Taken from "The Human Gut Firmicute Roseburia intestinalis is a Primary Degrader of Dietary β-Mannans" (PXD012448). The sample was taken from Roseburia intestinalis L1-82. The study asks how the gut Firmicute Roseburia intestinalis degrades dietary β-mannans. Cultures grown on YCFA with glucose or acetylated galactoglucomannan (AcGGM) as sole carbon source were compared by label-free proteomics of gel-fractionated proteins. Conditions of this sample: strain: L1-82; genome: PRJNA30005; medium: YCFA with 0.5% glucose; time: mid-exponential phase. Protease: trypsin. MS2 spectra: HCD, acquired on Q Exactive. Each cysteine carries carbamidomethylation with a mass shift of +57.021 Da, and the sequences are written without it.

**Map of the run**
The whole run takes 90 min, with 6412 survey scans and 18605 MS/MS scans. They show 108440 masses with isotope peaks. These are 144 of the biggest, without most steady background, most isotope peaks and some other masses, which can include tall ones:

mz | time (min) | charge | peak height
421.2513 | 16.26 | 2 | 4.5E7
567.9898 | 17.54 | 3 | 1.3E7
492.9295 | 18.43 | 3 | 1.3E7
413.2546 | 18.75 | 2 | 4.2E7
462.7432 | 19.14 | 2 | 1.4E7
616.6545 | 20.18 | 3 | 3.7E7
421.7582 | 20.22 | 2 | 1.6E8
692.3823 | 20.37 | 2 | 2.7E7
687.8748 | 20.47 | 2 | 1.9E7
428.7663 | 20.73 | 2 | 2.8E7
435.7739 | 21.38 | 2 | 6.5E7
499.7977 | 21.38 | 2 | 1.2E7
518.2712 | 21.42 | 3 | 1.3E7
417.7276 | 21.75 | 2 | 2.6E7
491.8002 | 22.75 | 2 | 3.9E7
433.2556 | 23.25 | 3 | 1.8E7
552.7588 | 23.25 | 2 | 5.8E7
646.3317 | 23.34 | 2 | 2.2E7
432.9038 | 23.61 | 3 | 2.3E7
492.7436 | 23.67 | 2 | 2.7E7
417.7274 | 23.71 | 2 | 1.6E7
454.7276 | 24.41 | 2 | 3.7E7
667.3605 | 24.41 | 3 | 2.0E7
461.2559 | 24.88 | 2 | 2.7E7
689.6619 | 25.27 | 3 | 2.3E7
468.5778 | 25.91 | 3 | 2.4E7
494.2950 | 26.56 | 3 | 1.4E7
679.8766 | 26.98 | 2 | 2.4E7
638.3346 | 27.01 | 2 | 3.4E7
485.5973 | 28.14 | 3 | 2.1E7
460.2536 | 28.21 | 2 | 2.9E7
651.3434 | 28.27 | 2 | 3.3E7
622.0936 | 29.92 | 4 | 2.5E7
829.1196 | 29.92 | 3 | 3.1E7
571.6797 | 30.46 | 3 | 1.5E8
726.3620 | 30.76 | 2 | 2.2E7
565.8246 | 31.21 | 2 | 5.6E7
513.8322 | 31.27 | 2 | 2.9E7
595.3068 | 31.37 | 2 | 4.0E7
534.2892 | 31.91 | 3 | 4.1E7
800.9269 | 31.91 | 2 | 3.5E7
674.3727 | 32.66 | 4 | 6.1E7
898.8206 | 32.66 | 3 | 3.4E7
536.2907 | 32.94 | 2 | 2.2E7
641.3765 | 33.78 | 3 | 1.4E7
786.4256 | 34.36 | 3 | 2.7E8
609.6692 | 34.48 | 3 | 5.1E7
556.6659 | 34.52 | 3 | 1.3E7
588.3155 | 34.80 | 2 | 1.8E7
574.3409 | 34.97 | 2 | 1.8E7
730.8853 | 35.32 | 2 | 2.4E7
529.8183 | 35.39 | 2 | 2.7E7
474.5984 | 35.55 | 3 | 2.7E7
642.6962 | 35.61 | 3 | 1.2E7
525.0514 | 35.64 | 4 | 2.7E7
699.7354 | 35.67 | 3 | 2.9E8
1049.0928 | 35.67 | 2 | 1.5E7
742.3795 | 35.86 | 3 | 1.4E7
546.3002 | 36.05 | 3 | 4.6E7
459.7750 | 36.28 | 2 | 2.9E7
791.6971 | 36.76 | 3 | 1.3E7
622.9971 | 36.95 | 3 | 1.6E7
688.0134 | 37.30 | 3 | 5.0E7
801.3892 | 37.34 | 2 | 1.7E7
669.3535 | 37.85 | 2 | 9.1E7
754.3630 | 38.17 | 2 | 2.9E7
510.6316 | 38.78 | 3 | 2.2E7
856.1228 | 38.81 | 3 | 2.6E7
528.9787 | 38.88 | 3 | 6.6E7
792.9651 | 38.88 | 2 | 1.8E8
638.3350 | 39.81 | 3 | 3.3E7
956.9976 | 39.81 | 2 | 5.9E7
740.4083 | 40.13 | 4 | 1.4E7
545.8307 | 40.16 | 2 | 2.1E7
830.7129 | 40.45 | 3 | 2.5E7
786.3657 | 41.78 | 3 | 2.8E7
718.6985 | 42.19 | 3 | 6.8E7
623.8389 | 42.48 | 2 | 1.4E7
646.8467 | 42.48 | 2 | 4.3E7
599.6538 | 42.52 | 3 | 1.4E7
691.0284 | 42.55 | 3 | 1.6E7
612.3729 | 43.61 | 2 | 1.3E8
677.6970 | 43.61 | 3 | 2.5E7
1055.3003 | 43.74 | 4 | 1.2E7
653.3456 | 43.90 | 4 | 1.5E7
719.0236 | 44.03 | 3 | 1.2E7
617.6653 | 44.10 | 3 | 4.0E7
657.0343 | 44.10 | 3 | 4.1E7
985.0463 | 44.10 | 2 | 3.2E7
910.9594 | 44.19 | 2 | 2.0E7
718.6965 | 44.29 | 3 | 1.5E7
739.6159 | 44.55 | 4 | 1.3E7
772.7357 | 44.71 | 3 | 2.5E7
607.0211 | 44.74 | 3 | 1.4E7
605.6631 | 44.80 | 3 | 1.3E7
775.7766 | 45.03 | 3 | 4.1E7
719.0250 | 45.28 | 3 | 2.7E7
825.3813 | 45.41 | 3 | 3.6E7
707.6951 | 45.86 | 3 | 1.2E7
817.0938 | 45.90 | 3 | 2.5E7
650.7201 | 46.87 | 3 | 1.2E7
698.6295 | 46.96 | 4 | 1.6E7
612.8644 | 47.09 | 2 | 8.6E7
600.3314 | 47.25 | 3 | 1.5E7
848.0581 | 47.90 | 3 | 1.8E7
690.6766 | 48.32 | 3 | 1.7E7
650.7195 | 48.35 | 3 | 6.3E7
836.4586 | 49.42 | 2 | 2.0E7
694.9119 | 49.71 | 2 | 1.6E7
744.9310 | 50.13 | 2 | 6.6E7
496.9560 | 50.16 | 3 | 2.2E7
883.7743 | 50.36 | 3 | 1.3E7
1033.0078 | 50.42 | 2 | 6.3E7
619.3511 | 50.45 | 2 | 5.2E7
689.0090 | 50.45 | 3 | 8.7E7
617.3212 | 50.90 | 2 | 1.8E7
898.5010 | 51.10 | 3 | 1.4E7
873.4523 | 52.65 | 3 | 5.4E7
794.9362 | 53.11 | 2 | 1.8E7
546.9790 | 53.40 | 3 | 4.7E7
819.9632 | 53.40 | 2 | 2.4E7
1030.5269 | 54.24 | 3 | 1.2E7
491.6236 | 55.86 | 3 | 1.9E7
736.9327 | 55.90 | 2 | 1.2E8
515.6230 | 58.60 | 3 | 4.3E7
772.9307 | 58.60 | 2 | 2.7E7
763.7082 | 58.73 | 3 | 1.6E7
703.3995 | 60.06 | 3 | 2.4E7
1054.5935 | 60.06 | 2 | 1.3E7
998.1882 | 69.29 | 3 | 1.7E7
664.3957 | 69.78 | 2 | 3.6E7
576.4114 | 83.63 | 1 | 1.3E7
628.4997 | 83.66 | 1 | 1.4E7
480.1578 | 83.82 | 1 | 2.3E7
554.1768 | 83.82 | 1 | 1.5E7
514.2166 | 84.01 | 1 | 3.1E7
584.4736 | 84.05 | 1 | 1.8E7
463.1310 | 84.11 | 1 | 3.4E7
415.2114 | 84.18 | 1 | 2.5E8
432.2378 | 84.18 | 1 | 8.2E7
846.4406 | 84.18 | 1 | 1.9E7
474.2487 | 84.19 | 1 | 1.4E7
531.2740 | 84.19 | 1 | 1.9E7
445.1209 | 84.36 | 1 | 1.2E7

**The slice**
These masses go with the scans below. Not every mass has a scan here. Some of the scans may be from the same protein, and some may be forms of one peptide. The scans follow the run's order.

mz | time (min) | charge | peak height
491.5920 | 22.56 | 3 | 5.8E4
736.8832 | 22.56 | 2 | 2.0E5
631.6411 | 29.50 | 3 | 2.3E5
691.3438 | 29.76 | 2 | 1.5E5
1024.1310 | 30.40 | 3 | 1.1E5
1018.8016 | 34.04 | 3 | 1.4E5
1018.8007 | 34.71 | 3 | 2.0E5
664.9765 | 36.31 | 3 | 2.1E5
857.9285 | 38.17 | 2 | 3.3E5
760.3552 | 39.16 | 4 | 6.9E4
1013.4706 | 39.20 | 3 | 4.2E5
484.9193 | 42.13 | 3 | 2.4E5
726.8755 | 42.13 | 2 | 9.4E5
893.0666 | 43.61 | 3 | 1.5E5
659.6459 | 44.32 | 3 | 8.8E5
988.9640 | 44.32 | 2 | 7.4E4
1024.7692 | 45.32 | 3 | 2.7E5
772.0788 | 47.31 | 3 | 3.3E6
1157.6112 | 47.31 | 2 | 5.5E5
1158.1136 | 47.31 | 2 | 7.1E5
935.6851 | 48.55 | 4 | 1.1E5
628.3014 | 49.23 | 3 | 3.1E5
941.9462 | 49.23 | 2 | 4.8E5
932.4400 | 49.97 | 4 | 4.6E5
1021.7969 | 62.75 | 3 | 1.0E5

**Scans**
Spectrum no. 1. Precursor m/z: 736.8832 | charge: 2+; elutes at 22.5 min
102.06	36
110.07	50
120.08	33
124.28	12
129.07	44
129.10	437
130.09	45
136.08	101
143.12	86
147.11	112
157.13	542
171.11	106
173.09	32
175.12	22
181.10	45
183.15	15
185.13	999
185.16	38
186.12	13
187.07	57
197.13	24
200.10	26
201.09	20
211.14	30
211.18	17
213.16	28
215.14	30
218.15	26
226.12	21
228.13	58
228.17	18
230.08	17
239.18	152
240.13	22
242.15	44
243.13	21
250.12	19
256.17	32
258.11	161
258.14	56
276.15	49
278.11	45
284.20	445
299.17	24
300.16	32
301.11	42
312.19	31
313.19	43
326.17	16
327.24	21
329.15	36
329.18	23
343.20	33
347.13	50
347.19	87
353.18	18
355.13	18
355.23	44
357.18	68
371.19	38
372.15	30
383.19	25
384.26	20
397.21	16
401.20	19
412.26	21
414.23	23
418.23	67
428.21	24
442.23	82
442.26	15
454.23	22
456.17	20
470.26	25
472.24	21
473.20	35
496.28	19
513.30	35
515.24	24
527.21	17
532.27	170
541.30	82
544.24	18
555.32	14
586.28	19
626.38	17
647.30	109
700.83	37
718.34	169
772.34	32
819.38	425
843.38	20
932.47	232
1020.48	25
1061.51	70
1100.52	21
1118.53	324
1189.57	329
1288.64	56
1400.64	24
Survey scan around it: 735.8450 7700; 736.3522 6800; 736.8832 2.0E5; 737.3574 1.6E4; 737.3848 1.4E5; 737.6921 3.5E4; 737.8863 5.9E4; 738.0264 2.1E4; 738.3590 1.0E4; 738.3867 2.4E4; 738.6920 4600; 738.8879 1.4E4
Candidate peptides:
#1 ALVAGEITADNAAEK, probability 99%
Marked peaks:
mz,ion
102.06,imm. E
129.07,internal AG
129.10,y1-18
130.09,y1-17
143.12,internal VA-28
147.11,y1
157.13,a2
171.11,internal VA
173.09,internal TA
185.13,b2
185.16,internal LV-28
187.07,internal GE
197.13,internal IT-18
201.09,internal AE
213.16,internal LV
215.14,internal IT
228.13,internal VAG
230.08,internal DN
243.13,internal EI
258.11,internal AGE
258.14,y2-18
276.15,y2
284.20,b3
300.16,internal GEI
301.11,internal ADN
327.24,a4
329.18,y3-18
347.19,y3
355.23,b4
357.18,internal VAGE
371.19,internal AGEI
372.15,internal ADNA
384.26,a5
401.20,y4-17
412.26,b5
418.23,y4
513.30,a6
515.24,y5-17
532.27,y5
541.30,b6
586.28,y12-18(2+)
647.30,y6
718.34,y7
819.38,y8
932.47,y9
1061.51,y10
1100.52,y11-18
1118.53,y11
1189.57,y12
1288.64,y13

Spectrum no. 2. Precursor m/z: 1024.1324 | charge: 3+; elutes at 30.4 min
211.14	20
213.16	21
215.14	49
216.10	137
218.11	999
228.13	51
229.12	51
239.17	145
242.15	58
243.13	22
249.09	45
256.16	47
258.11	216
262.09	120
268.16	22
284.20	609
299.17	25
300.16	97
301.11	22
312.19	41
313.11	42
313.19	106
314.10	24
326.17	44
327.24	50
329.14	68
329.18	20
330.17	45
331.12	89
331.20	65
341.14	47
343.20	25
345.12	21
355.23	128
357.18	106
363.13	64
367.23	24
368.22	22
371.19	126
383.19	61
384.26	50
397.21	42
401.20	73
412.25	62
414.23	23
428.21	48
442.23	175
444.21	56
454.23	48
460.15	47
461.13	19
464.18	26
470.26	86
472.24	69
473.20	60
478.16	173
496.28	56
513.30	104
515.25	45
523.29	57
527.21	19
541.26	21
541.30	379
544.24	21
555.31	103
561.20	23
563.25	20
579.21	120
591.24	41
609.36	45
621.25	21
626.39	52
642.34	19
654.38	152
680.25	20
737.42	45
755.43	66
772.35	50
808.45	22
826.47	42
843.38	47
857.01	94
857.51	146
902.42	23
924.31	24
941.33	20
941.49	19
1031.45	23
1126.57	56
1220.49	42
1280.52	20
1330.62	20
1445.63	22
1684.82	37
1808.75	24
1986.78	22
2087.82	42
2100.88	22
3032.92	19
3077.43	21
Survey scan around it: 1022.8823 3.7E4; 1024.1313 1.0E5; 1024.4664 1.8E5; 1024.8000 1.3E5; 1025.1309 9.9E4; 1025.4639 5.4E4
Relative to scan 1, the neutral mass is about 1597.62 Da heavier. Recurring here: scan 1's b3, b4, b5 and b6.
Candidate peptides:
#1 ALVAGEITADNAAEKTEDM[Oxidation]NTTM[Oxidation]NTDIAQ, probability 90%
Marked peaks:
mz,ion
218.11,y2
228.13,internal VAG
258.11,internal AGE
284.20,b3
300.16,internal GEI
301.11,internal ADN
313.11,internal NTD-18
313.19,y3-18
327.24,a4
329.18,internal AEK
330.17,internal TDI
331.12,internal NTD
331.20,y3
345.12,internal M[Oxidation]NT-18
355.23,b4
357.18,internal VAGE
363.13,internal M[Oxidation]NT
371.19,internal AGEI
384.26,a5
401.20,internal GEIT
412.25,b5
428.21,y4-18
444.21,internal NTDI
464.18,internal M[Oxidation]NTT
478.16,internal DM[Oxidation]NT
513.30,a6
523.29,b6-18
541.30,b6
626.39,a7
654.38,b7
737.42,b8-18
755.43,b8
808.45,b9-18
826.47,b9
941.49,b10
1126.57,b12
1684.82,b17

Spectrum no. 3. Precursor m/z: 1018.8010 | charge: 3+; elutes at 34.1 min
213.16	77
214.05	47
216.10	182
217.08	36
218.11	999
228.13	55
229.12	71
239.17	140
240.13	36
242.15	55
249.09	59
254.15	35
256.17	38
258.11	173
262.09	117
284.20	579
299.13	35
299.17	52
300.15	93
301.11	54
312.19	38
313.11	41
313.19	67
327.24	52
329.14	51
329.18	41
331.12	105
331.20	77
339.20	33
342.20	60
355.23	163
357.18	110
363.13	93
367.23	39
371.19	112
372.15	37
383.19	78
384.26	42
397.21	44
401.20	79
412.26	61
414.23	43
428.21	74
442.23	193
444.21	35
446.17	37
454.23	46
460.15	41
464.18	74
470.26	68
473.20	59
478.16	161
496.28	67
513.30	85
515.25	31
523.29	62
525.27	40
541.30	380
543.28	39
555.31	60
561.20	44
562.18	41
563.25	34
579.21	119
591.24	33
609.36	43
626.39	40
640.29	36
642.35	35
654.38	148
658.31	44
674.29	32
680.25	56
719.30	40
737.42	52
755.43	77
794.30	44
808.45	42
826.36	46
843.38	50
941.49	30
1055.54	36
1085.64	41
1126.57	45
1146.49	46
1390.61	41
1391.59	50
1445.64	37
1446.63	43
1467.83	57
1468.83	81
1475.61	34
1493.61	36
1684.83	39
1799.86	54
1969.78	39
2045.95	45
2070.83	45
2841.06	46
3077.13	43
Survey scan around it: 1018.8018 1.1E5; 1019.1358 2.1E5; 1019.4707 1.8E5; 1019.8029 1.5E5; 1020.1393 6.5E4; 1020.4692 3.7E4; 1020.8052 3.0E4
Against scan 2, the neutral mass is about 15.99 Da lighter. Shared peaks include scan 2's b6, b7, b8, b10, b12, b17, y2 and y3.
Candidate peptides:
#1 ALVAGEITADNAAEKTEDMNTTM[Oxidation]NTDIAQ, probability 55%
#2 ALVAGEITADNAAEKTEDM[Oxidation]NTTMNTDIAQ, probability 35%
Positional isomers that this scan does not fully resolve.
Marked peaks under the best match:
mz,ion
218.11,y2
228.13,internal VAG
258.11,internal AGE
284.20,b3
300.15,internal GEI
301.11,internal ADN
313.11,internal NTD-18
313.19,y3-18
327.24,a4
329.18,internal AEK
331.12,internal NTD
331.20,y3
355.23,b4
357.18,internal VAGE
363.13,internal TM[Oxidation]N
371.19,internal AGEI
372.15,internal ADNA
384.26,a5
401.20,internal GEIT
412.26,b5
428.21,y4-18
444.21,internal NTDI
464.18,internal NTTM[Oxidation]
478.16,internal M[Oxidation]NTD
513.30,a6
523.29,b6-18
541.30,b6
626.39,a7
654.38,b7
737.42,b8-18
755.43,b8
808.45,b9-18
941.49,b10
1055.54,b11
1126.57,b12
1684.83,b17
1799.86,b18

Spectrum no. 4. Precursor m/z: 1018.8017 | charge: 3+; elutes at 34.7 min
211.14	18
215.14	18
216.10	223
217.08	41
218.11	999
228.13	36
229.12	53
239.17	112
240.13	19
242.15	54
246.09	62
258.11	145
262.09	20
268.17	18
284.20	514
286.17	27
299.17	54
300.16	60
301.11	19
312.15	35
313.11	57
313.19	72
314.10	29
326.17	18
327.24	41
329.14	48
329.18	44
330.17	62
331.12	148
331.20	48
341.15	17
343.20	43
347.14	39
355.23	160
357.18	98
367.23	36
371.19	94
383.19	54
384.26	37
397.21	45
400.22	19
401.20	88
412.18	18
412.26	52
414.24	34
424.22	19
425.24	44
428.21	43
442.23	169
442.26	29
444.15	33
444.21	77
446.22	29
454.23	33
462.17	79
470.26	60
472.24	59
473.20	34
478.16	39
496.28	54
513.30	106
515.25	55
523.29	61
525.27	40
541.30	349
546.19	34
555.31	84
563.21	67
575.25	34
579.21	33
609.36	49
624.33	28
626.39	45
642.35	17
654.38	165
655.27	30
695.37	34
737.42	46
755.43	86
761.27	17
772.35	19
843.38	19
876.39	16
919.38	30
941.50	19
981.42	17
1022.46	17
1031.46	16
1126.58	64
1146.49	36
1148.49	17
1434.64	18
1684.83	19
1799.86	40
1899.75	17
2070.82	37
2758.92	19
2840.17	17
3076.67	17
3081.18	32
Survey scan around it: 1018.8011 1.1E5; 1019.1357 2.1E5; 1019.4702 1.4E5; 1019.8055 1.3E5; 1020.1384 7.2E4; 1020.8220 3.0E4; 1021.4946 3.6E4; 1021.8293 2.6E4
Candidate peptides:
#1 ALVAGEITADNAAEKTEDMNTTM[Oxidation]NTDIAQ, probability 45%
#2 ALVAGEITADNAAEKTEDM[Oxidation]NTTMNTDIAQ, probability 45%
Positional isomers that this scan does not fully resolve.
Marked peaks under the best match:
mz,ion
215.14,internal IT
216.10,internal NT
217.08,internal TD
218.11,y2
228.13,internal VAG
229.12,internal DI
246.09,internal MN
258.11,internal AGE
262.09,internal M[Oxidation]N
268.17,internal ITA-18
284.20,b3
286.17,internal ITA
300.16,internal GEI
301.11,internal ADN
312.15,internal TDI-18
313.11,internal NTD-18
313.19,y3-18
327.24,a4
329.18,internal AEK
330.17,internal TDI
331.12,internal NTD
331.20,y3
347.14,internal MNT
355.23,b4
357.18,internal VAGE
371.19,internal AGEI
384.26,a5
400.22,internal AAEK
401.20,internal GEIT
412.26,b5
428.21,y4-18
444.21,internal NTDI
446.22,y4
462.17,internal DMNT
478.16,internal M[Oxidation]NTD
513.30,a6
523.29,b6-18
541.30,b6
626.39,a7
654.38,b7
737.42,b8-18
755.43,b8
941.50,b10
1684.83,b17
1799.86,b18

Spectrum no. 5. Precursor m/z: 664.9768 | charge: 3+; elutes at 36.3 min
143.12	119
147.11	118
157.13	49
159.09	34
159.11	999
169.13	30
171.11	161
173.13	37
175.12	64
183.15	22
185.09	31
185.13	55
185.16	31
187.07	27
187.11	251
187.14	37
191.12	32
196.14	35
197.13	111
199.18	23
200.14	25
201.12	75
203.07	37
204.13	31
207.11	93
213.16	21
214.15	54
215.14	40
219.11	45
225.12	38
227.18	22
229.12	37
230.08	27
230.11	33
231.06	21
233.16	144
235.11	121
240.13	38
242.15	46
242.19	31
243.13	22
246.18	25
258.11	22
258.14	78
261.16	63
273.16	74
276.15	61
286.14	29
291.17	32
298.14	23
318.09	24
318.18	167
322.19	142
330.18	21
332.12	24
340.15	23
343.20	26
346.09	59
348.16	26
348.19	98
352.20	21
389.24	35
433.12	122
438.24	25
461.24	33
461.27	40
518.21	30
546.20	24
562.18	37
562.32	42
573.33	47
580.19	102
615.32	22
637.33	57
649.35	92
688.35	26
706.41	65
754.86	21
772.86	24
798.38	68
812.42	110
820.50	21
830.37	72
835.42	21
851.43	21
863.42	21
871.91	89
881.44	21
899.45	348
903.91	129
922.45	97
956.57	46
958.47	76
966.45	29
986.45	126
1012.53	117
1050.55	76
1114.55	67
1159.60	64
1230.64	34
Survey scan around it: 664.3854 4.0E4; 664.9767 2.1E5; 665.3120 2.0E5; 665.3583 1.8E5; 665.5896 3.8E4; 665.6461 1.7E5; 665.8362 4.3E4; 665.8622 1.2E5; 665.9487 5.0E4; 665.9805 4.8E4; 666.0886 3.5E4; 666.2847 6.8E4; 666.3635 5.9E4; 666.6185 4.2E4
Candidate peptides:
#1 SVFSDDDIKSFDTM[Oxidation]LEK, probability 99%
Marked peaks:
mz,ion
147.11,y1
159.11,a2
187.11,b2
258.14,y2-18
276.15,y2
318.09,internal SDD
346.09,internal DDD
389.24,y3
433.12,internal SDDD
573.33,y5-64
637.33,y5
688.35,y6-64
798.38,y14-64(2+)
830.37,y14(2+)
835.42,y7-64
871.91,y15-64(2+)
903.91,y15(2+)
922.45,y8-64
986.45,y8
1050.55,y9-64
1114.55,y9
Another precursor seems to contribute: VAFLSYSTLGSGK/2 at m/z 665.36, with b2 171.11, y2 204.13, y3 291.17, b3 318.18, y4 348.19, y5 461.27, y6 562.32, y7 649.35, y8 812.42, y9 899.45, y10 1012.53, y11 1159.60, y12 1230.64

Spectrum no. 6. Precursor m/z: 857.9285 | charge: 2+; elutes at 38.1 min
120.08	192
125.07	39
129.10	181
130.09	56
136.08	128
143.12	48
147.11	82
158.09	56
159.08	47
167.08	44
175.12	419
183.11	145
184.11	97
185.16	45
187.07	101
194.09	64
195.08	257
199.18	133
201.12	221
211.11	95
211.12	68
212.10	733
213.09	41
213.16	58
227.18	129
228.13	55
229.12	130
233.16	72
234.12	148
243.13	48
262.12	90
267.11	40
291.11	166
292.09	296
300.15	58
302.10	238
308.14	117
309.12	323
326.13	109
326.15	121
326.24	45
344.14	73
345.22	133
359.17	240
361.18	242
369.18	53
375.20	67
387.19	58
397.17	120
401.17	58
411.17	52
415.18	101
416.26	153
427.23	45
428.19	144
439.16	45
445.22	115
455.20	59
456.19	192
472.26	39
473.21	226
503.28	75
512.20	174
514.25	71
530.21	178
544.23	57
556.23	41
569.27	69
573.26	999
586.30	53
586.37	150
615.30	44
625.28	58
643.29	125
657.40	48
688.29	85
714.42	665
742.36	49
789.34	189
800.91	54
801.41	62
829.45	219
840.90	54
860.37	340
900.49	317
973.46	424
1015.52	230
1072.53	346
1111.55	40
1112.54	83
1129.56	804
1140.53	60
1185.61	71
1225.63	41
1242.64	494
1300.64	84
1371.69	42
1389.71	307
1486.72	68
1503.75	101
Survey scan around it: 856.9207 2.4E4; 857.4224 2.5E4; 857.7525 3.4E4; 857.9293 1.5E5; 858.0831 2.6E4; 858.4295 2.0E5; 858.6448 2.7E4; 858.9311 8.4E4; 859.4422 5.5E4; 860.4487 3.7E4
Candidate peptides:
#1 NPNFINDADGAGIAGLR, probability 99%
Marked peaks:
mz,ion
120.08,imm. F
158.09,y1-17
159.08,internal DA-28
175.12,y1
184.11,a2
187.07,internal DA
194.09,b2-18
195.08,b2-17
212.10,b2
228.13,internal IN
234.12,internal NF-28
262.12,internal NF
302.10,internal DAD
308.14,b3-18
309.12,b3-17
326.15,b3
345.22,y3
359.17,internal PNF
375.20,internal NFI
416.26,y4
445.22,a4
455.20,b4-18
456.19,b4-17
472.26,internal PNFI
473.21,b4
569.27,b5-17
586.30,b5
586.37,y6
657.40,y7
714.42,y8
800.91,y16(2+)
801.41,y16(2+) iso1
829.45,y9
900.49,y10
1015.52,y11
1111.55,y12-18
1112.54,y12-17
1129.56,y12
1242.64,y13
1389.71,y14
1486.72,y15-17
1503.75,y15

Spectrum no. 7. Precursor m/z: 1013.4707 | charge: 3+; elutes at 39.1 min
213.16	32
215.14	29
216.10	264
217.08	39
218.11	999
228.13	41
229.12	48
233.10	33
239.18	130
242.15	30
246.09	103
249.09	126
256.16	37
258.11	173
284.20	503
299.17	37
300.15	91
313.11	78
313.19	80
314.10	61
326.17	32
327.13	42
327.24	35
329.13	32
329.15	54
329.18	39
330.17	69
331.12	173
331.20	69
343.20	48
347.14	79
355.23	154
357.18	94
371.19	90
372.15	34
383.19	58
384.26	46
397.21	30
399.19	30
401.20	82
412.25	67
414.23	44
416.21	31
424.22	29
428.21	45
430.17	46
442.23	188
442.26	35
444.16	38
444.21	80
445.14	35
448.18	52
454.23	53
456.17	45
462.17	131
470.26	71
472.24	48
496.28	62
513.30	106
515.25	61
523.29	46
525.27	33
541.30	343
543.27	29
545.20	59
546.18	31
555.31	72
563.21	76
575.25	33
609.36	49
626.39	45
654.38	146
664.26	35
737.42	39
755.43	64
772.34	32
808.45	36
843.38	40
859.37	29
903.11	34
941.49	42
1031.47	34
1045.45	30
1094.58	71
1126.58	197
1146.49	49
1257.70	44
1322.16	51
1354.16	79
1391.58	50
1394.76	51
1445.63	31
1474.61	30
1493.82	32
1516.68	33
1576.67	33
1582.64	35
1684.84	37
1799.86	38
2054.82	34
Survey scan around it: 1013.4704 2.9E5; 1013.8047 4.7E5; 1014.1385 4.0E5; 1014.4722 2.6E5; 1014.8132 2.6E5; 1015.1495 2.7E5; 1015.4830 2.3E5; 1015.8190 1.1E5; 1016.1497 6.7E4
Against scan 2, this peptide measures about 31.99 Da lighter. Shared peaks include that scan's b6, b7, b8, b10, b12, b17, y2 and y3.
Candidate peptides:
#1 ALVAGEITADNAAEKTEDMNTTMNTDIAQ, probability 90%
Marked peaks:
mz,ion
218.11,y2
228.13,internal VAG
258.11,internal AGE
284.20,b3
300.15,internal GEI
313.11,internal NTD-18
313.19,y3-18
327.24,a4
329.13,internal MNT-18
329.18,internal AEK
330.17,internal TDI
331.12,internal NTD
331.20,y3
347.14,internal MNT
355.23,b4
357.18,internal VAGE
371.19,internal AGEI
372.15,internal ADNA
384.26,a5
401.20,internal GEIT
412.25,b5
428.21,y4-18
444.21,internal NTDI
448.18,internal MNTT
462.17,internal DMNT
513.30,a6
523.29,b6-18
541.30,b6
626.39,a7
654.38,b7
737.42,b8-18
755.43,b8
808.45,b9-18
941.49,b10
1126.58,b12
1684.84,b17
1799.86,b18

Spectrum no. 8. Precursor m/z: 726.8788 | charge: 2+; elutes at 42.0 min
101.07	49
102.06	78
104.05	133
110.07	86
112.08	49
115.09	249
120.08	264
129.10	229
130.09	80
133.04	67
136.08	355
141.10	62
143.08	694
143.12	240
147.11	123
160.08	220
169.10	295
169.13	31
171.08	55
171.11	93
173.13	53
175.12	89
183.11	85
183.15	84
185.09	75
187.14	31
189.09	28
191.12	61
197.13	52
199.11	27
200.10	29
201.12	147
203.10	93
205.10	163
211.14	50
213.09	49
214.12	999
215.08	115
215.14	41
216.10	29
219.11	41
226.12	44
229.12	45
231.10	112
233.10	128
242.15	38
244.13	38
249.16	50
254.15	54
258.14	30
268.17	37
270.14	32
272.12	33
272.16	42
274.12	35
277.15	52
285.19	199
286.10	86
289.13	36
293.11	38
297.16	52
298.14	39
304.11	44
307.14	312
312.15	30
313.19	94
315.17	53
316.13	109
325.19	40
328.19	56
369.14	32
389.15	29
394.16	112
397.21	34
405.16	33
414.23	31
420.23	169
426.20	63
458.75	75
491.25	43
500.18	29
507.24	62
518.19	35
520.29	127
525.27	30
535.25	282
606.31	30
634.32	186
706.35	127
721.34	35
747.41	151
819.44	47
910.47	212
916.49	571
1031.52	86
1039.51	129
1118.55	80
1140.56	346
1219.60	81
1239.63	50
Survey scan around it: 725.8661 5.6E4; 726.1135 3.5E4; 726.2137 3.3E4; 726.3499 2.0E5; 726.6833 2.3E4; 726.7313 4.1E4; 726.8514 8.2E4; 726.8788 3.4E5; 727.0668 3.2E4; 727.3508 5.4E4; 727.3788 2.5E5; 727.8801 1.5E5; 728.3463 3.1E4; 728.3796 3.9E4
Candidate peptides:
#1 AAAVTEYLVDLCK, probability 99%
Marked peaks:
mz,ion
102.06,imm. E
115.09,a2
129.10,y1-18
130.09,y1-17
133.04,imm. C(cam)
136.08,imm. Y
143.08,b2
143.12,internal AV-28
147.11,y1
171.11,internal AV
173.13,internal VT-28
183.11,internal VT-18
201.12,internal VT
203.10,internal TE-28
213.09,internal TE-18
214.12,b3
229.12,internal DL
231.10,internal TE
242.15,internal AAV
249.16,internal YL-28
254.15,internal AVT-18
272.16,internal AVT
274.12,internal LC
277.15,internal YL
285.19,a4
289.13,y2-18
293.11,internal EY
307.14,y2
313.19,b4
328.19,internal LVD
389.15,internal DLC
394.16,internal TEY
414.23,b5
420.23,y3
491.25,internal YLVD
507.24,internal TEYL
525.27,b6-18
535.25,y4
634.32,y5
747.41,y6
910.47,y7
1039.51,y8
1140.56,y9
1239.63,y10

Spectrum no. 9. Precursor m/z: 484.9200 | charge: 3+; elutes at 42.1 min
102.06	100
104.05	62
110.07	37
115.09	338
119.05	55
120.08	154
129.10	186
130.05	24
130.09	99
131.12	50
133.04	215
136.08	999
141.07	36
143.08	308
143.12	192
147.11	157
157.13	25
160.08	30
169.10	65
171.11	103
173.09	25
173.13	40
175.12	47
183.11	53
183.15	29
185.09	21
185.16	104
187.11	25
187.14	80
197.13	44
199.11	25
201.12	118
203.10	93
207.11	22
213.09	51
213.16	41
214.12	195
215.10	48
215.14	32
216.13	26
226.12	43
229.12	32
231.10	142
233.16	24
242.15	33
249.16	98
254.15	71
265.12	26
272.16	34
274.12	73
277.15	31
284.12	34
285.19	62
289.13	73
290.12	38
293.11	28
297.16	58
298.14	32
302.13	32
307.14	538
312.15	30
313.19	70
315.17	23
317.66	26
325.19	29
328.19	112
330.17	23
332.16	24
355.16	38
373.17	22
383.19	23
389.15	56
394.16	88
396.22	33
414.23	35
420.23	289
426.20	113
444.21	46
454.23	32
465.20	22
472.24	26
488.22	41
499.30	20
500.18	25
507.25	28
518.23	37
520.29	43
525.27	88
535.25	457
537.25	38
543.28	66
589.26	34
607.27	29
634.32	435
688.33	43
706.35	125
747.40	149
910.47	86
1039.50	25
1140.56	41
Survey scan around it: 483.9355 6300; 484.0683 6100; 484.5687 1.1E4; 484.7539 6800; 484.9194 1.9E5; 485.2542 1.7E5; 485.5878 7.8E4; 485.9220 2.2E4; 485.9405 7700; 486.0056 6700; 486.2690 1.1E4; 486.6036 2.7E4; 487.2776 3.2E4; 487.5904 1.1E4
Same neutral mass as scan 8, in a different charge state and at about the same time. Recurring here: scan 8's y2, y3, y4, y5, y6, y7, y8 and y9.
Candidate peptides:
#1 AAAVTEYLVDLCK, probability 99%
Marked peaks:
mz,ion
102.06,imm. E
115.09,a2
129.10,y1-18
130.09,y1-17
133.04,imm. C(cam)
136.08,imm. Y
143.08,b2
143.12,internal AV-28
147.11,y1
171.11,internal AV
173.13,internal VT-28
183.11,internal VT-18
185.16,internal LV-28
187.11,internal VD-28
201.12,internal VT
203.10,internal TE-28
213.09,internal TE-18
213.16,internal LV
214.12,b3
215.10,internal VD
229.12,internal DL
231.10,internal TE
242.15,internal AAV
249.16,internal YL-28
254.15,internal AVT-18
265.12,internal EY-28
272.16,internal AVT
274.12,internal LC
277.15,internal YL
285.19,a4
289.13,y2-18
290.12,y2-17
293.11,internal EY
307.14,y2
312.15,internal VTE-18
313.19,b4
317.66,y5(2+)
328.19,internal LVD
330.17,internal VTE
389.15,internal DLC
394.16,internal TEY
396.22,b5-18
414.23,b5
420.23,y3
488.22,internal VDLC
518.23,y4-17
525.27,b6-18
535.25,y4
543.28,b6
634.32,y5
688.33,b7-18
747.40,y6
910.47,y7
1039.50,y8
1140.56,y9

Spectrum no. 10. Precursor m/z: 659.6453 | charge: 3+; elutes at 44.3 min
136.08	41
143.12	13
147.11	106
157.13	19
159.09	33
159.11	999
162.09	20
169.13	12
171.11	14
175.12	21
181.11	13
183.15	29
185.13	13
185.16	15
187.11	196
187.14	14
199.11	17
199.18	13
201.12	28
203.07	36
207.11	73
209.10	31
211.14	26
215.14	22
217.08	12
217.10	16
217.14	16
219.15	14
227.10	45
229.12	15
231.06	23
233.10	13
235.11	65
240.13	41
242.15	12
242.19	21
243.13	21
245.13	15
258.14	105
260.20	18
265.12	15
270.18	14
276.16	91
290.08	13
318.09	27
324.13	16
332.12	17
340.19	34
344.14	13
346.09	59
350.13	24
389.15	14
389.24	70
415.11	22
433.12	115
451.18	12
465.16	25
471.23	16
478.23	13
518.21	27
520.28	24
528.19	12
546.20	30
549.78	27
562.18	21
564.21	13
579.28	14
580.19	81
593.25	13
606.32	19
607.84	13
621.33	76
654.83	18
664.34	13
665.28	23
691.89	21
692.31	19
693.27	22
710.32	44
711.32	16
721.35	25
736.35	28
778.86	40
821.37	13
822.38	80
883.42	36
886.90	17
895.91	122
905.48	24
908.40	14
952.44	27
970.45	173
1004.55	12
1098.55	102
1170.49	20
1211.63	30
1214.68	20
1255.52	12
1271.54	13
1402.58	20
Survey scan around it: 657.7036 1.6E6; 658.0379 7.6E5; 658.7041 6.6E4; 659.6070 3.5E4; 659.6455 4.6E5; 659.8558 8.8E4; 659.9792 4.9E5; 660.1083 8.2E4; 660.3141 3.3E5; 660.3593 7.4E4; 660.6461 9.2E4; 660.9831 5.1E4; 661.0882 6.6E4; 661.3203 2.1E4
Against scan 5, this peptide measures about 15.99 Da lighter. The peaks in common include scan 5's b2, y1, y2 and y3. Shifted by that mass, divided by the ion's charge: that scan's y5 to 621.33, y8 to 970.45, y9 to 1098.55, y14(2+) to 822.38, y15(2+) to 895.91.
Candidate peptides:
#1 SVFSDDDIKSFDTMLEK, probability 99%
Marked peaks:
mz,ion
147.11,y1
159.11,a2
187.11,b2
201.12,internal DI-28
203.07,internal SD
207.11,internal FS-28
215.14,internal LE-28
217.08,internal DT
217.10,internal FS-18
217.14,internal ML-28
229.12,internal DI
231.06,internal DD
233.10,internal TM
235.11,internal FS
242.19,internal IK
243.13,internal LE
245.13,internal ML
258.14,y2-18
276.16,y2
318.09,internal SDD
332.12,internal FSD-18
344.14,internal DDI
346.09,internal DDD
350.13,internal FSD
389.24,y3
433.12,internal SDDD
451.18,internal SFDT
465.16,internal FSDD
478.23,internal KSFD
520.28,y4
549.78,y9(2+)
606.32,y10(2+)
621.33,y5
654.83,y11-18(2+)
721.35,y12(2+)
736.35,y6
778.86,y13(2+)
822.38,y14(2+)
883.42,y7
886.90,y15-18(2+)
895.91,y15(2+)
952.44,y8-18
970.45,y8
1098.55,y9
1211.63,y10

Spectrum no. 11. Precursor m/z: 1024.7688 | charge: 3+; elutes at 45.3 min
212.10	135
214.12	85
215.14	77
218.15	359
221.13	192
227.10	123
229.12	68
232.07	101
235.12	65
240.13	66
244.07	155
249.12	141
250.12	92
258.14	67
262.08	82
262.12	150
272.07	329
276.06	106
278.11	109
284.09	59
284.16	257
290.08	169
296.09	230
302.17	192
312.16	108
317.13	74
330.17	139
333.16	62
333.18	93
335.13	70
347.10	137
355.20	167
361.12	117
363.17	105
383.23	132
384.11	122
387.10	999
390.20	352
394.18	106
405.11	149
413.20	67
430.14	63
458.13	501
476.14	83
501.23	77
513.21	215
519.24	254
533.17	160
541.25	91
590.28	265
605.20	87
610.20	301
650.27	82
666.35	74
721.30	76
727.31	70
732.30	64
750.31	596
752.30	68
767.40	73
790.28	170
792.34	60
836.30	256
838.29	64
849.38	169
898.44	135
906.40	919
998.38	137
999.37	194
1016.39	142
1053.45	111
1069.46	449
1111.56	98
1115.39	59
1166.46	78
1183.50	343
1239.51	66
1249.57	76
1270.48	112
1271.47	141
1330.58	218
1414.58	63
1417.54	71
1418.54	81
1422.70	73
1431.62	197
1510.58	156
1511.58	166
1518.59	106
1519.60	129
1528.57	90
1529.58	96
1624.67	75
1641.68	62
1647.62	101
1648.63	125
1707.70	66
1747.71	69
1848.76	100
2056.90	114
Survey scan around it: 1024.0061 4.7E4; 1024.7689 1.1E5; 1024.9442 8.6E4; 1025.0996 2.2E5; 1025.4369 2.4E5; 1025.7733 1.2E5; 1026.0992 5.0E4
Candidate peptides:
#1 ECDAFNAAHPNWDITFNYGVCAEGDAK, probability 99%
Marked peaks:
mz,ion
212.10,internal PN
215.14,internal IT
218.15,y2
221.13,internal TF-28
229.12,internal DI
232.07,internal CA
235.12,internal HP
249.12,internal TF
250.12,internal NY-28
262.08,a2
262.12,internal FN
272.07,b2-18
276.06,internal CD
278.11,internal NY
290.08,b2
312.16,internal DIT-18
317.13,internal GVC
330.17,internal DIT
333.16,internal AFN
333.18,y3
335.13,internal NYG
347.10,internal CDA
361.12,internal CAE
363.17,internal TFN
387.10,b3-18
390.20,y4
394.18,internal NAAH
405.11,b3
458.13,b4-18
476.14,b4
501.23,y5-18
513.21,internal PNWD
519.24,y5
590.28,y6
605.20,b5-18
732.30,y7-18
750.31,y7
790.28,b7-18
849.38,y8
906.40,y9
998.38,b9-18
999.37,b9-17
1016.39,b9
1069.46,y10
1183.50,y11
1330.58,y12
1431.62,y13
1510.58,b13-18
1511.58,b13-18 iso1
1641.68,b14
2056.90,y18

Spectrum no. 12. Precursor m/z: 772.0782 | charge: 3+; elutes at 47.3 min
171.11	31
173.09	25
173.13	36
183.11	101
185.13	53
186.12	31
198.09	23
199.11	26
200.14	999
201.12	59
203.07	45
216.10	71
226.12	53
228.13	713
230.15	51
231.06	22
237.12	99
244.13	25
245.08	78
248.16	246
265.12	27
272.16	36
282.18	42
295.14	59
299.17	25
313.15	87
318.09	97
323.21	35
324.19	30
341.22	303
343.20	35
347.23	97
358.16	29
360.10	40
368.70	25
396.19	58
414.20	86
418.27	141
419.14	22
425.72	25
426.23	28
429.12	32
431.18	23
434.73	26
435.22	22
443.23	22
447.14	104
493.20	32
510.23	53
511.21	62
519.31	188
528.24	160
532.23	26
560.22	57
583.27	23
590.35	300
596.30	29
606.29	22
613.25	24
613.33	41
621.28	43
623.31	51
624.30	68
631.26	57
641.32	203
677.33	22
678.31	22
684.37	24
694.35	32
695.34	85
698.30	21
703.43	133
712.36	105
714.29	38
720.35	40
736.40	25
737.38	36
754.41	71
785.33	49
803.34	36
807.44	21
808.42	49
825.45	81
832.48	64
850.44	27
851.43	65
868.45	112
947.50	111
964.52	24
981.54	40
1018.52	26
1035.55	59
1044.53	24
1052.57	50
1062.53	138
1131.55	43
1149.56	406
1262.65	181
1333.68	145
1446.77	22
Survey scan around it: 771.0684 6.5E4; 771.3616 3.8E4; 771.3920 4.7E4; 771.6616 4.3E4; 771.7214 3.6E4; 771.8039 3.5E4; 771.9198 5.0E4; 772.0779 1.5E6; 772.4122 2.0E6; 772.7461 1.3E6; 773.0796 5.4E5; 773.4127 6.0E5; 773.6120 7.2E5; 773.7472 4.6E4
Candidate peptides:
#1 NILPTNTNIAISDDEIATAVTK, probability 99%
Marked peaks:
mz,ion
171.11,internal AV
173.09,internal AT
185.13,internal IA
198.09,internal TN-18
199.11,internal PT
200.14,a2
201.12,y4-17(2+)
203.07,internal SD
216.10,internal TN
226.12,internal ATA-18
228.13,b2
230.15,y2-18
231.06,internal DD
244.13,internal ATA
245.08,internal DE
248.16,y2
272.16,internal AIS
295.14,internal PTN-18
299.17,internal NIA
313.15,internal PTN
318.09,internal SDD
323.21,b3-18
324.19,b3-17
341.22,b3
343.20,internal ATAV
347.23,y3
358.16,internal DEI
360.10,internal DDE
414.20,internal PTNT
418.27,y4
426.23,internal LPTN
431.18,internal ISDD
443.23,internal NTNI
447.14,internal SDDE
519.31,y5
528.24,internal PTNTN
590.35,y6
623.31,y12-17(2+)
641.32,internal PTNTNI
703.43,y7
736.40,b7-18
737.38,b7-17
754.41,b7
832.48,y8
850.44,b8-18
851.43,b8-17
868.45,b8
947.50,y9
964.52,b9-17
981.54,b9
1035.55,b10-17
1052.57,b10
1062.53,y10
1131.55,y11-18
1149.56,y11
1262.65,y12
1333.68,y13
1446.77,y14

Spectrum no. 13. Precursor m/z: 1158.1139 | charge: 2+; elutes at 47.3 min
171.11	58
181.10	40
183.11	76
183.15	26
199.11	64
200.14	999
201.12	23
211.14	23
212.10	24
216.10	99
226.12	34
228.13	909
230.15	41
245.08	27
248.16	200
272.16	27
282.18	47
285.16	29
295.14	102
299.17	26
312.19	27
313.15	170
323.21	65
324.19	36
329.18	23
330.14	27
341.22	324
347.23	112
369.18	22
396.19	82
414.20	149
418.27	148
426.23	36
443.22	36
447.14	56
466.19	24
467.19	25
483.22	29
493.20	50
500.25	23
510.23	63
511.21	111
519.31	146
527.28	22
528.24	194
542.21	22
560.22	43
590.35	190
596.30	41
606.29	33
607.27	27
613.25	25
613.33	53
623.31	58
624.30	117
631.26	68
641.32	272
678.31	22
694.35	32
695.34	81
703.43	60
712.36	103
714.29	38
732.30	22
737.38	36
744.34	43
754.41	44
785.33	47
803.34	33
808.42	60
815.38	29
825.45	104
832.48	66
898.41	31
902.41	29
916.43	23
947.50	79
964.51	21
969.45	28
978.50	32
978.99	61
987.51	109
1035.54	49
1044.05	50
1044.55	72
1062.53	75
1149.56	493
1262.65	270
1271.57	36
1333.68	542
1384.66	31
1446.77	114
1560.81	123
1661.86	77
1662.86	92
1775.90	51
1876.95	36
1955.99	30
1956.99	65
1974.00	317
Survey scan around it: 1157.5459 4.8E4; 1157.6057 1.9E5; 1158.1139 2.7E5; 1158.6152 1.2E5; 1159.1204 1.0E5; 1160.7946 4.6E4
Candidate peptides:
#1 NILPTNTNIAISDDEIATAVTK isolated at M+1, probability 99%
Marked peaks:
mz,ion
171.11,internal AV
181.10,internal PT-18
183.11,internal IS-18
183.15,internal LP-28
199.11,internal PT
200.14,a2
201.12,internal IS
211.14,internal LP
216.10,internal TN
228.13,b2
230.15,y2-18
245.08,internal DE
248.16,y2
272.16,internal AIS
295.14,internal PTN-18
299.17,internal NIA
312.19,internal LPT
313.15,internal PTN
323.21,b3-18
324.19,b3-17
329.18,internal TNI
330.14,internal NTN
341.22,b3
347.23,y3
414.20,internal PTNT
418.27,y4
426.23,internal LPTN
443.22,internal NTNI
447.14,internal SDDE
519.31,y5
528.24,internal PTNTN
590.35,y6
623.31,y12-17(2+)
641.32,internal PTNTNI
703.43,y7
737.38,b7-17
754.41,b7
832.48,y8
947.50,y9
964.51,b9-17
978.50,y19-18(2+)
978.99,y19-17(2+)
987.51,y19(2+)
1035.54,b10-17
1044.05,y20(2+)
1044.55,y20(2+) iso1
1062.53,y10
1149.56,y11
1262.65,y12
1333.68,y13
1446.77,y14
1560.81,y15
1661.86,y16
1662.86,y16 iso1
1775.90,y17
1876.95,y18
1955.99,y19-18
1956.99,y19-18 iso1
1974.00,y19

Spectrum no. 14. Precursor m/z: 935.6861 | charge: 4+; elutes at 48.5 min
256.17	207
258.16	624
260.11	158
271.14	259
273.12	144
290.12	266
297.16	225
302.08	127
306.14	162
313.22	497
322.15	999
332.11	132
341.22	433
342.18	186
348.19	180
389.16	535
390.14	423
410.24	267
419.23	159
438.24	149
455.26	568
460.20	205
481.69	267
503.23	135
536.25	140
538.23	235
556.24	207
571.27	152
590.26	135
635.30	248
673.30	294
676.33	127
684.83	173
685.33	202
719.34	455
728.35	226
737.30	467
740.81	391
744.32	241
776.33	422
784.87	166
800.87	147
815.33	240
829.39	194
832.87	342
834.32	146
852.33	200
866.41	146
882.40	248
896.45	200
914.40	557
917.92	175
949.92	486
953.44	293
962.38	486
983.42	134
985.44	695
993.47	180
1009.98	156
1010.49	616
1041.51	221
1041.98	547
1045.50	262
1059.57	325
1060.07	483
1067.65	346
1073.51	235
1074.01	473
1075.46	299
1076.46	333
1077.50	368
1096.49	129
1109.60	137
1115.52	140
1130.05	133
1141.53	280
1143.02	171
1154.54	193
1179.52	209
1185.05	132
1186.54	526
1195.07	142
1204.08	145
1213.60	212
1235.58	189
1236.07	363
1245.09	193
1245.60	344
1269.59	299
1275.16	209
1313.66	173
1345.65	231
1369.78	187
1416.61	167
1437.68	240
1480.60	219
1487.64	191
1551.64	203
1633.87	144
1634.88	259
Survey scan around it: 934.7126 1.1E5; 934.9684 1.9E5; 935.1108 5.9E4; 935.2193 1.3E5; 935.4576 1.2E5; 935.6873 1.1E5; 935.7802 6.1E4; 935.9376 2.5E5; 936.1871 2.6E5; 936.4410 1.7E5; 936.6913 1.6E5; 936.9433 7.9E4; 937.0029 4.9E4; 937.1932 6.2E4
Candidate peptides:
#1 AIGVNPNTENMQVSMALAAYLAGEDAQKDHYDM[Oxidation]R, probability 99%
Marked peaks:
mz,ion
256.17,internal ALA
258.16,y2-64
271.14,internal GVN
290.12,internal SMA
306.14,internal AAY
313.22,a4
322.15,y2
341.22,b4
348.19,internal AYL
419.23,internal LAAY
438.24,b5-17
455.26,b5
536.25,y4-64
556.24,internal PNTEN
590.26,y9(2+)
673.30,y5-64
737.30,y5
740.81,y12(2+)
744.32,y13-64(2+)
776.33,y13(2+)
800.87,y14-64(2+)
832.87,y14(2+)
834.32,y6-18
852.33,y6
882.40,y15-64(2+)
896.45,b9
914.40,y15(2+)
917.92,y33(4+)
949.92,y16(2+)
953.44,y17-64(2+)
985.44,y17(2+)
993.47,b10-17
1009.98,y18-64(2+)
1010.49,b10
1041.98,y18(2+)
1045.50,y19-64(2+)
1077.50,y19(2+)
1115.52,y9-64
1141.53,b11
1143.02,y20(2+)
1154.54,y21-64(2+)
1179.52,y9
1186.54,y21(2+)
1204.08,y22-64(2+)
1236.07,y22(2+)
1269.59,b12
1416.61,y12-64
1437.68,b14-18
1480.60,y12
1487.64,y13-64
1551.64,y13

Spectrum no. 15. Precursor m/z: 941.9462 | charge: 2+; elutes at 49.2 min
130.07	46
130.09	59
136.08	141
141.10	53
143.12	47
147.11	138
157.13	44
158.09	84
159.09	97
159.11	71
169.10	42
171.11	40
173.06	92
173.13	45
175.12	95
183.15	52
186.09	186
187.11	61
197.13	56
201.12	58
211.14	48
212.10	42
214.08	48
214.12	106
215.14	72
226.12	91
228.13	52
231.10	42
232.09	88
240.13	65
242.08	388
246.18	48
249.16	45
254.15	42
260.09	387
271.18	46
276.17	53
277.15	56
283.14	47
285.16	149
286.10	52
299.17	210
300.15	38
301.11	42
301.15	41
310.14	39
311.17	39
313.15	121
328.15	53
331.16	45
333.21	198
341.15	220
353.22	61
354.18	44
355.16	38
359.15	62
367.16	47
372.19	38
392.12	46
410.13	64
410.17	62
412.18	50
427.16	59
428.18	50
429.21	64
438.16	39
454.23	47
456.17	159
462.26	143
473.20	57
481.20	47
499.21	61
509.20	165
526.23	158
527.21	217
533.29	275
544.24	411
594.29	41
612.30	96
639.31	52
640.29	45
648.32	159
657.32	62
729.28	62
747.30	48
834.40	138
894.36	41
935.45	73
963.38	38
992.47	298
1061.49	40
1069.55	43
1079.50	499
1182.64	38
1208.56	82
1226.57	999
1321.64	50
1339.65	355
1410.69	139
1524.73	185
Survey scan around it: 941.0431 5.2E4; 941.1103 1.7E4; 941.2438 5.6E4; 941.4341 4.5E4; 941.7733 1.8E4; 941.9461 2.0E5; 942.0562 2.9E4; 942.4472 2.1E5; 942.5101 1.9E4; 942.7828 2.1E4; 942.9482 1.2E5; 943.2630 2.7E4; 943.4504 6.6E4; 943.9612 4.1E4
Candidate peptides:
#1 DGSVNAIFSGTWDAESVK, probability 99%
Marked peaks:
mz,ion
130.09,y1-17
147.11,y1
158.09,internal NA-28
159.09,imm. W
159.11,internal SV-28
169.10,internal SV-18
173.06,b2
186.09,internal NA
187.11,internal SV
214.12,internal VN
232.09,a3
242.08,b3-18
246.18,y2
260.09,b3
283.14,internal SVN-18
285.16,internal VNA
299.17,internal NAI
301.15,internal SVN
331.16,a4
333.21,y3
341.15,b4-18
359.15,b4
372.19,internal SVNA
456.17,b5-17
462.26,y4
473.20,b5
526.23,b6-18
527.21,b6-17
533.29,y5
544.24,b6
639.31,b7-18
640.29,b7-17
648.32,y6
657.32,b7
834.40,y7
935.45,y8
992.47,y9
1061.49,y10-18
1079.50,y10
1208.56,y11-18
1226.57,y11
1321.64,y12-18
1339.65,y12
1410.69,y13
1524.73,y14

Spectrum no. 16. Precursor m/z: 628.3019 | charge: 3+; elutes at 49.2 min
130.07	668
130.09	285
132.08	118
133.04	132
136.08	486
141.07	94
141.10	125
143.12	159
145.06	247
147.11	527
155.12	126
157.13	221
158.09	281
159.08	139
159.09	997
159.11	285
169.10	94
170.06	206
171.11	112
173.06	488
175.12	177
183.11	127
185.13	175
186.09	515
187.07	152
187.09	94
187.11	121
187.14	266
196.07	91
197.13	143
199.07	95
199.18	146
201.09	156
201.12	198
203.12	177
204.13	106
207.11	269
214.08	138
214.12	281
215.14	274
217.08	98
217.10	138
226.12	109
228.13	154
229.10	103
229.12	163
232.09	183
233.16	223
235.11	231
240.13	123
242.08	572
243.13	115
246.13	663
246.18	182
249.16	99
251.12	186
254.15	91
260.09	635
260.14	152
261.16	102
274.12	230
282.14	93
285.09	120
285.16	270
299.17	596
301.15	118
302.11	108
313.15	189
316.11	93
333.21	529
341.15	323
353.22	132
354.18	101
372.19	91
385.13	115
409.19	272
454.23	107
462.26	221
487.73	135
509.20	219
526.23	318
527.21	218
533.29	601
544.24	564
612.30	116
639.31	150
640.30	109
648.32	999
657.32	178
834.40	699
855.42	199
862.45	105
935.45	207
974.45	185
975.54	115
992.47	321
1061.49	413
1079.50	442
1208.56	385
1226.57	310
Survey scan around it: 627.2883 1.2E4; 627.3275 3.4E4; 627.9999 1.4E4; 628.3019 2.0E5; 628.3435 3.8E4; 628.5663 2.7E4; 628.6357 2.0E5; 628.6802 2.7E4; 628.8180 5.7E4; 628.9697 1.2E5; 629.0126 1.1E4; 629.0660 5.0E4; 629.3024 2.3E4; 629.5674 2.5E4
Same neutral mass as scan 15, in a different charge state and at about the same time. The peaks in common include that scan's y4, y5, y6, y7, y8, y9, y10 and y11.
Candidate peptides:
#1 DGSVNAIFSGTWDAESVK, probability 99%
Marked peaks:
mz,ion
130.09,y1-17
141.07,internal GT-18
145.06,a2
147.11,y1
157.13,internal AI-28
158.09,internal NA-28
159.08,internal GT
159.09,imm. W
159.11,internal SV-28
169.10,internal SV-18
173.06,b2
185.13,internal AI
186.09,internal NA
187.07,internal DA
187.11,internal SV
199.07,internal ES-18
201.09,internal AE
207.11,internal FS-28
214.12,internal VN
217.08,internal ES
217.10,internal FS-18
232.09,a3
233.16,internal IF-28
235.11,internal FS
242.08,b3-18
246.18,y2
260.09,b3
261.16,internal IF
274.12,internal WD-28
285.16,internal VNA
299.17,internal NAI
301.15,internal SVN
302.11,internal WD
316.11,internal DAE
333.21,y3
341.15,b4-18
372.19,internal SVNA
409.19,y7-17(2+)
462.26,y4
487.73,y9-18(2+)
526.23,b6-18
527.21,b6-17
533.29,y5
544.24,b6
639.31,b7-18
640.30,b7-17
648.32,y6
657.32,b7
834.40,y7
935.45,y8
974.45,y9-18
992.47,y9
1061.49,y10-18
1079.50,y10
1208.56,y11-18
1226.57,y11

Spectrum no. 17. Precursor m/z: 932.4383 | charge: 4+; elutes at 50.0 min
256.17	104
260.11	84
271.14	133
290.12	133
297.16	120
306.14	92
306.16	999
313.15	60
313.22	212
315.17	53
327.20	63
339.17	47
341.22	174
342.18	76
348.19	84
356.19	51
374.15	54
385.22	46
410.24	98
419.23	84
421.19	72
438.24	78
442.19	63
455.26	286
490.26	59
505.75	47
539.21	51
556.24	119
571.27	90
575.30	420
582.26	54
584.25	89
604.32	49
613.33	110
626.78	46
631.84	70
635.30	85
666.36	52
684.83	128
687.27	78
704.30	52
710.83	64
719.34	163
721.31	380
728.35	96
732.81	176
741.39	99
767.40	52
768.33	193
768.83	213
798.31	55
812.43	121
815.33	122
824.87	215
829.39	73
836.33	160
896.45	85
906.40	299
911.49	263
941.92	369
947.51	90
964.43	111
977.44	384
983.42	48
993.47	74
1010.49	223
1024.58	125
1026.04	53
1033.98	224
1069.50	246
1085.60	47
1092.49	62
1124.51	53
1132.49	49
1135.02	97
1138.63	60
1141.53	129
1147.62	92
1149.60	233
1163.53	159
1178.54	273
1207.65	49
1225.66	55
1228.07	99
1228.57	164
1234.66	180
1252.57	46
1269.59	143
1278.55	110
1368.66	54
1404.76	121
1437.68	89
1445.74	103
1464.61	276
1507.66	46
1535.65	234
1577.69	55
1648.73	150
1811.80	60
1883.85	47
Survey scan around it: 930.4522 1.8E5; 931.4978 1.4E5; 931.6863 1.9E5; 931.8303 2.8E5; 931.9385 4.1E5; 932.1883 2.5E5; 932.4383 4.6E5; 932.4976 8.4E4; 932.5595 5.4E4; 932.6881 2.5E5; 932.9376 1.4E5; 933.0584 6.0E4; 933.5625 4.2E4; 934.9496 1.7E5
Candidate peptides:
#1 AIGVNPNTENMQVSMALAAYLAGEDAQKDHYDMR isolated at M+3, probability 99%
Marked peaks:
mz,ion
256.17,internal ALA
260.11,internal MQ
271.14,internal GVN
290.12,internal SMA
297.16,internal QVS-18
306.14,internal AAY
306.16,y2
313.15,internal PNT
313.22,a4
315.17,internal QVS
327.20,internal ALAA
341.22,b4
348.19,internal AYL
374.15,internal NMQ
419.23,internal LAAY
421.19,y3
438.24,b5-17
442.19,internal PNTE
455.26,b5
556.24,internal PNTEN
582.26,y9(2+)
584.25,y4
666.36,b7
687.27,internal PNTENM
704.30,y11(2+)
721.31,y5
732.81,y12(2+)
767.40,b8
768.33,y13(2+)
768.83,y13(2+) iso1
824.87,y14(2+)
836.33,y6
896.45,b9
906.40,y15(2+)
941.92,y16(2+)
964.43,y7
977.44,y17(2+)
993.47,b10-17
1010.49,b10
1033.98,y18(2+)
1069.50,y19(2+)
1092.49,y8
1124.51,b11-17
1135.02,y20(2+)
1141.53,b11
1163.53,y9
1178.54,y21(2+)
1228.07,y22(2+)
1228.57,y22(2+) iso1
1252.57,b12-17
1269.59,b12
1278.55,y10
1368.66,b13
1437.68,b14-18
1464.61,y12
1535.65,y13
1648.73,y14
1811.80,y15

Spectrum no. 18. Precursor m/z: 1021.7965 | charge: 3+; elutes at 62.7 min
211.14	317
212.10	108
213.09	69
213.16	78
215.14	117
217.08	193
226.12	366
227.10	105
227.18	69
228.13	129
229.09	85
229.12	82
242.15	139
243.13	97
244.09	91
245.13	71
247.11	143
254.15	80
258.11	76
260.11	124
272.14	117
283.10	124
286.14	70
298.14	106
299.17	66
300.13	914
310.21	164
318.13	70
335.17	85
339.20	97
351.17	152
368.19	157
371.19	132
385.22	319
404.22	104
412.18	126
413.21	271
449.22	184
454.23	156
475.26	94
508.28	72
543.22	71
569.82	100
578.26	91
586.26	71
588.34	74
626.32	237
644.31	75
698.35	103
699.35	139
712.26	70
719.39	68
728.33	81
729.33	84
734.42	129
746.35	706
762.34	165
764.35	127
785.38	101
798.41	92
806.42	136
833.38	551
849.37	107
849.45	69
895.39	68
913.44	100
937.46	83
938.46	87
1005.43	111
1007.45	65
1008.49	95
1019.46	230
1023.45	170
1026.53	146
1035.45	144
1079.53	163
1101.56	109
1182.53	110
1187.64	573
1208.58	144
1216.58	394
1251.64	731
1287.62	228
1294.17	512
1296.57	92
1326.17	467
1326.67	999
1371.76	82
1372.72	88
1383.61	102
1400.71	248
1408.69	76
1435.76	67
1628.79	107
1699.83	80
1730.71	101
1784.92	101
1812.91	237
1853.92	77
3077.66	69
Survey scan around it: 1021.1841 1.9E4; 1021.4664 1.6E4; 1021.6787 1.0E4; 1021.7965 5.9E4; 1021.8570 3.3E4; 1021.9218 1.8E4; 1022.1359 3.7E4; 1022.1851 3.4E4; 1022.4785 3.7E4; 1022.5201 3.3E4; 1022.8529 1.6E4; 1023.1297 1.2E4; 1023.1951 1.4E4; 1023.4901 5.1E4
Candidate peptides:
#1 VM[Oxidation]TDTSIMQPLVSEMSNYWSPAENMGK isolated at M+1, probability 99%
Marked peaks:
mz,ion
247.11,b2
298.14,internal PAE
310.21,internal PLV
318.13,internal TDT
335.17,y3
339.20,internal QPL
412.18,internal PAEN
449.22,y4
543.22,internal PAENM
578.26,y5
728.33,y7-18
729.33,y7-17
746.35,y7
764.35,b7
833.38,y8
895.39,b8
1005.43,b9-18
1019.46,y9
1023.45,b9
1182.53,y10
1296.57,y11
1383.61,y12
1730.71,y15

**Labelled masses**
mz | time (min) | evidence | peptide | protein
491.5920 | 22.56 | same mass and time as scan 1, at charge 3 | ALVAGEITADNAAEK | malX
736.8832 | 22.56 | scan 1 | ALVAGEITADNAAEK | malX
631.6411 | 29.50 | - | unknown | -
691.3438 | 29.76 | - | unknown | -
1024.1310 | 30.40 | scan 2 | ALVAGEITADNAAEKTEDM[Oxidation]NTTM[Oxidation]NTDIAQ | malX
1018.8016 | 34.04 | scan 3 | ALVAGEITADNAAEKTEDMNTTM[Oxidation]NTDIAQ (site uncertain) | malX
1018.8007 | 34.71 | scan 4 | ALVAGEITADNAAEKTEDMNTTM[Oxidation]NTDIAQ (site uncertain) | malX
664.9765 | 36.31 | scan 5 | SVFSDDDIKSFDTM[Oxidation]LEK | malX
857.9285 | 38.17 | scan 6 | NPNFINDADGAGIAGLR | malX
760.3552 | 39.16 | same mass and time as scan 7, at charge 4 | ALVAGEITADNAAEKTEDMNTTMNTDIAQ | malX
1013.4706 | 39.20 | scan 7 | ALVAGEITADNAAEKTEDMNTTMNTDIAQ | malX
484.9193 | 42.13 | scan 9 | AAAVTEYLVDLCK | malX
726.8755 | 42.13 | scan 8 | AAAVTEYLVDLCK | malX
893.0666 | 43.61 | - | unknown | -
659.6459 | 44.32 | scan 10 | SVFSDDDIKSFDTMLEK | malX
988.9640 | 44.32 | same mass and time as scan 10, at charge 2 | SVFSDDDIKSFDTMLEK | malX
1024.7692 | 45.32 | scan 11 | ECDAFNAAHPNWDITFNYGVCAEGDAK | malX
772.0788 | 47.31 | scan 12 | NILPTNTNIAISDDEIATAVTK | malX
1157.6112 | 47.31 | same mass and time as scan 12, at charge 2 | NILPTNTNIAISDDEIATAVTK | malX
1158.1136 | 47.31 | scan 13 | NILPTNTNIAISDDEIATAVTK isolated at M+1 | malX
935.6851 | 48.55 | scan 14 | AIGVNPNTENMQVSMALAAYLAGEDAQKDHYDM[Oxidation]R | malX
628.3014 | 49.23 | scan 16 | DGSVNAIFSGTWDAESVK | malX
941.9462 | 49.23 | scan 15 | DGSVNAIFSGTWDAESVK | malX
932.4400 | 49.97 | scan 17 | AIGVNPNTENMQVSMALAAYLAGEDAQKDHYDMR isolated at M+3 | malX
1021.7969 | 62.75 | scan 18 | VM[Oxidation]TDTSIMQPLVSEMSNYWSPAENMGK isolated at M+1 | malX

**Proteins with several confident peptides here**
- Scans 1, 2, 3, 4, 5, 6, 7, 8, 9, 10, 11, 12, 13, 14, 15, 16, 17 and 18: 10 peptides of Maltose/maltodextrin-binding protein (malX, A0AAQ2UA10). These scans cover residues 95-121, 197-213, 255-302 and 334-445 of its 445 residues.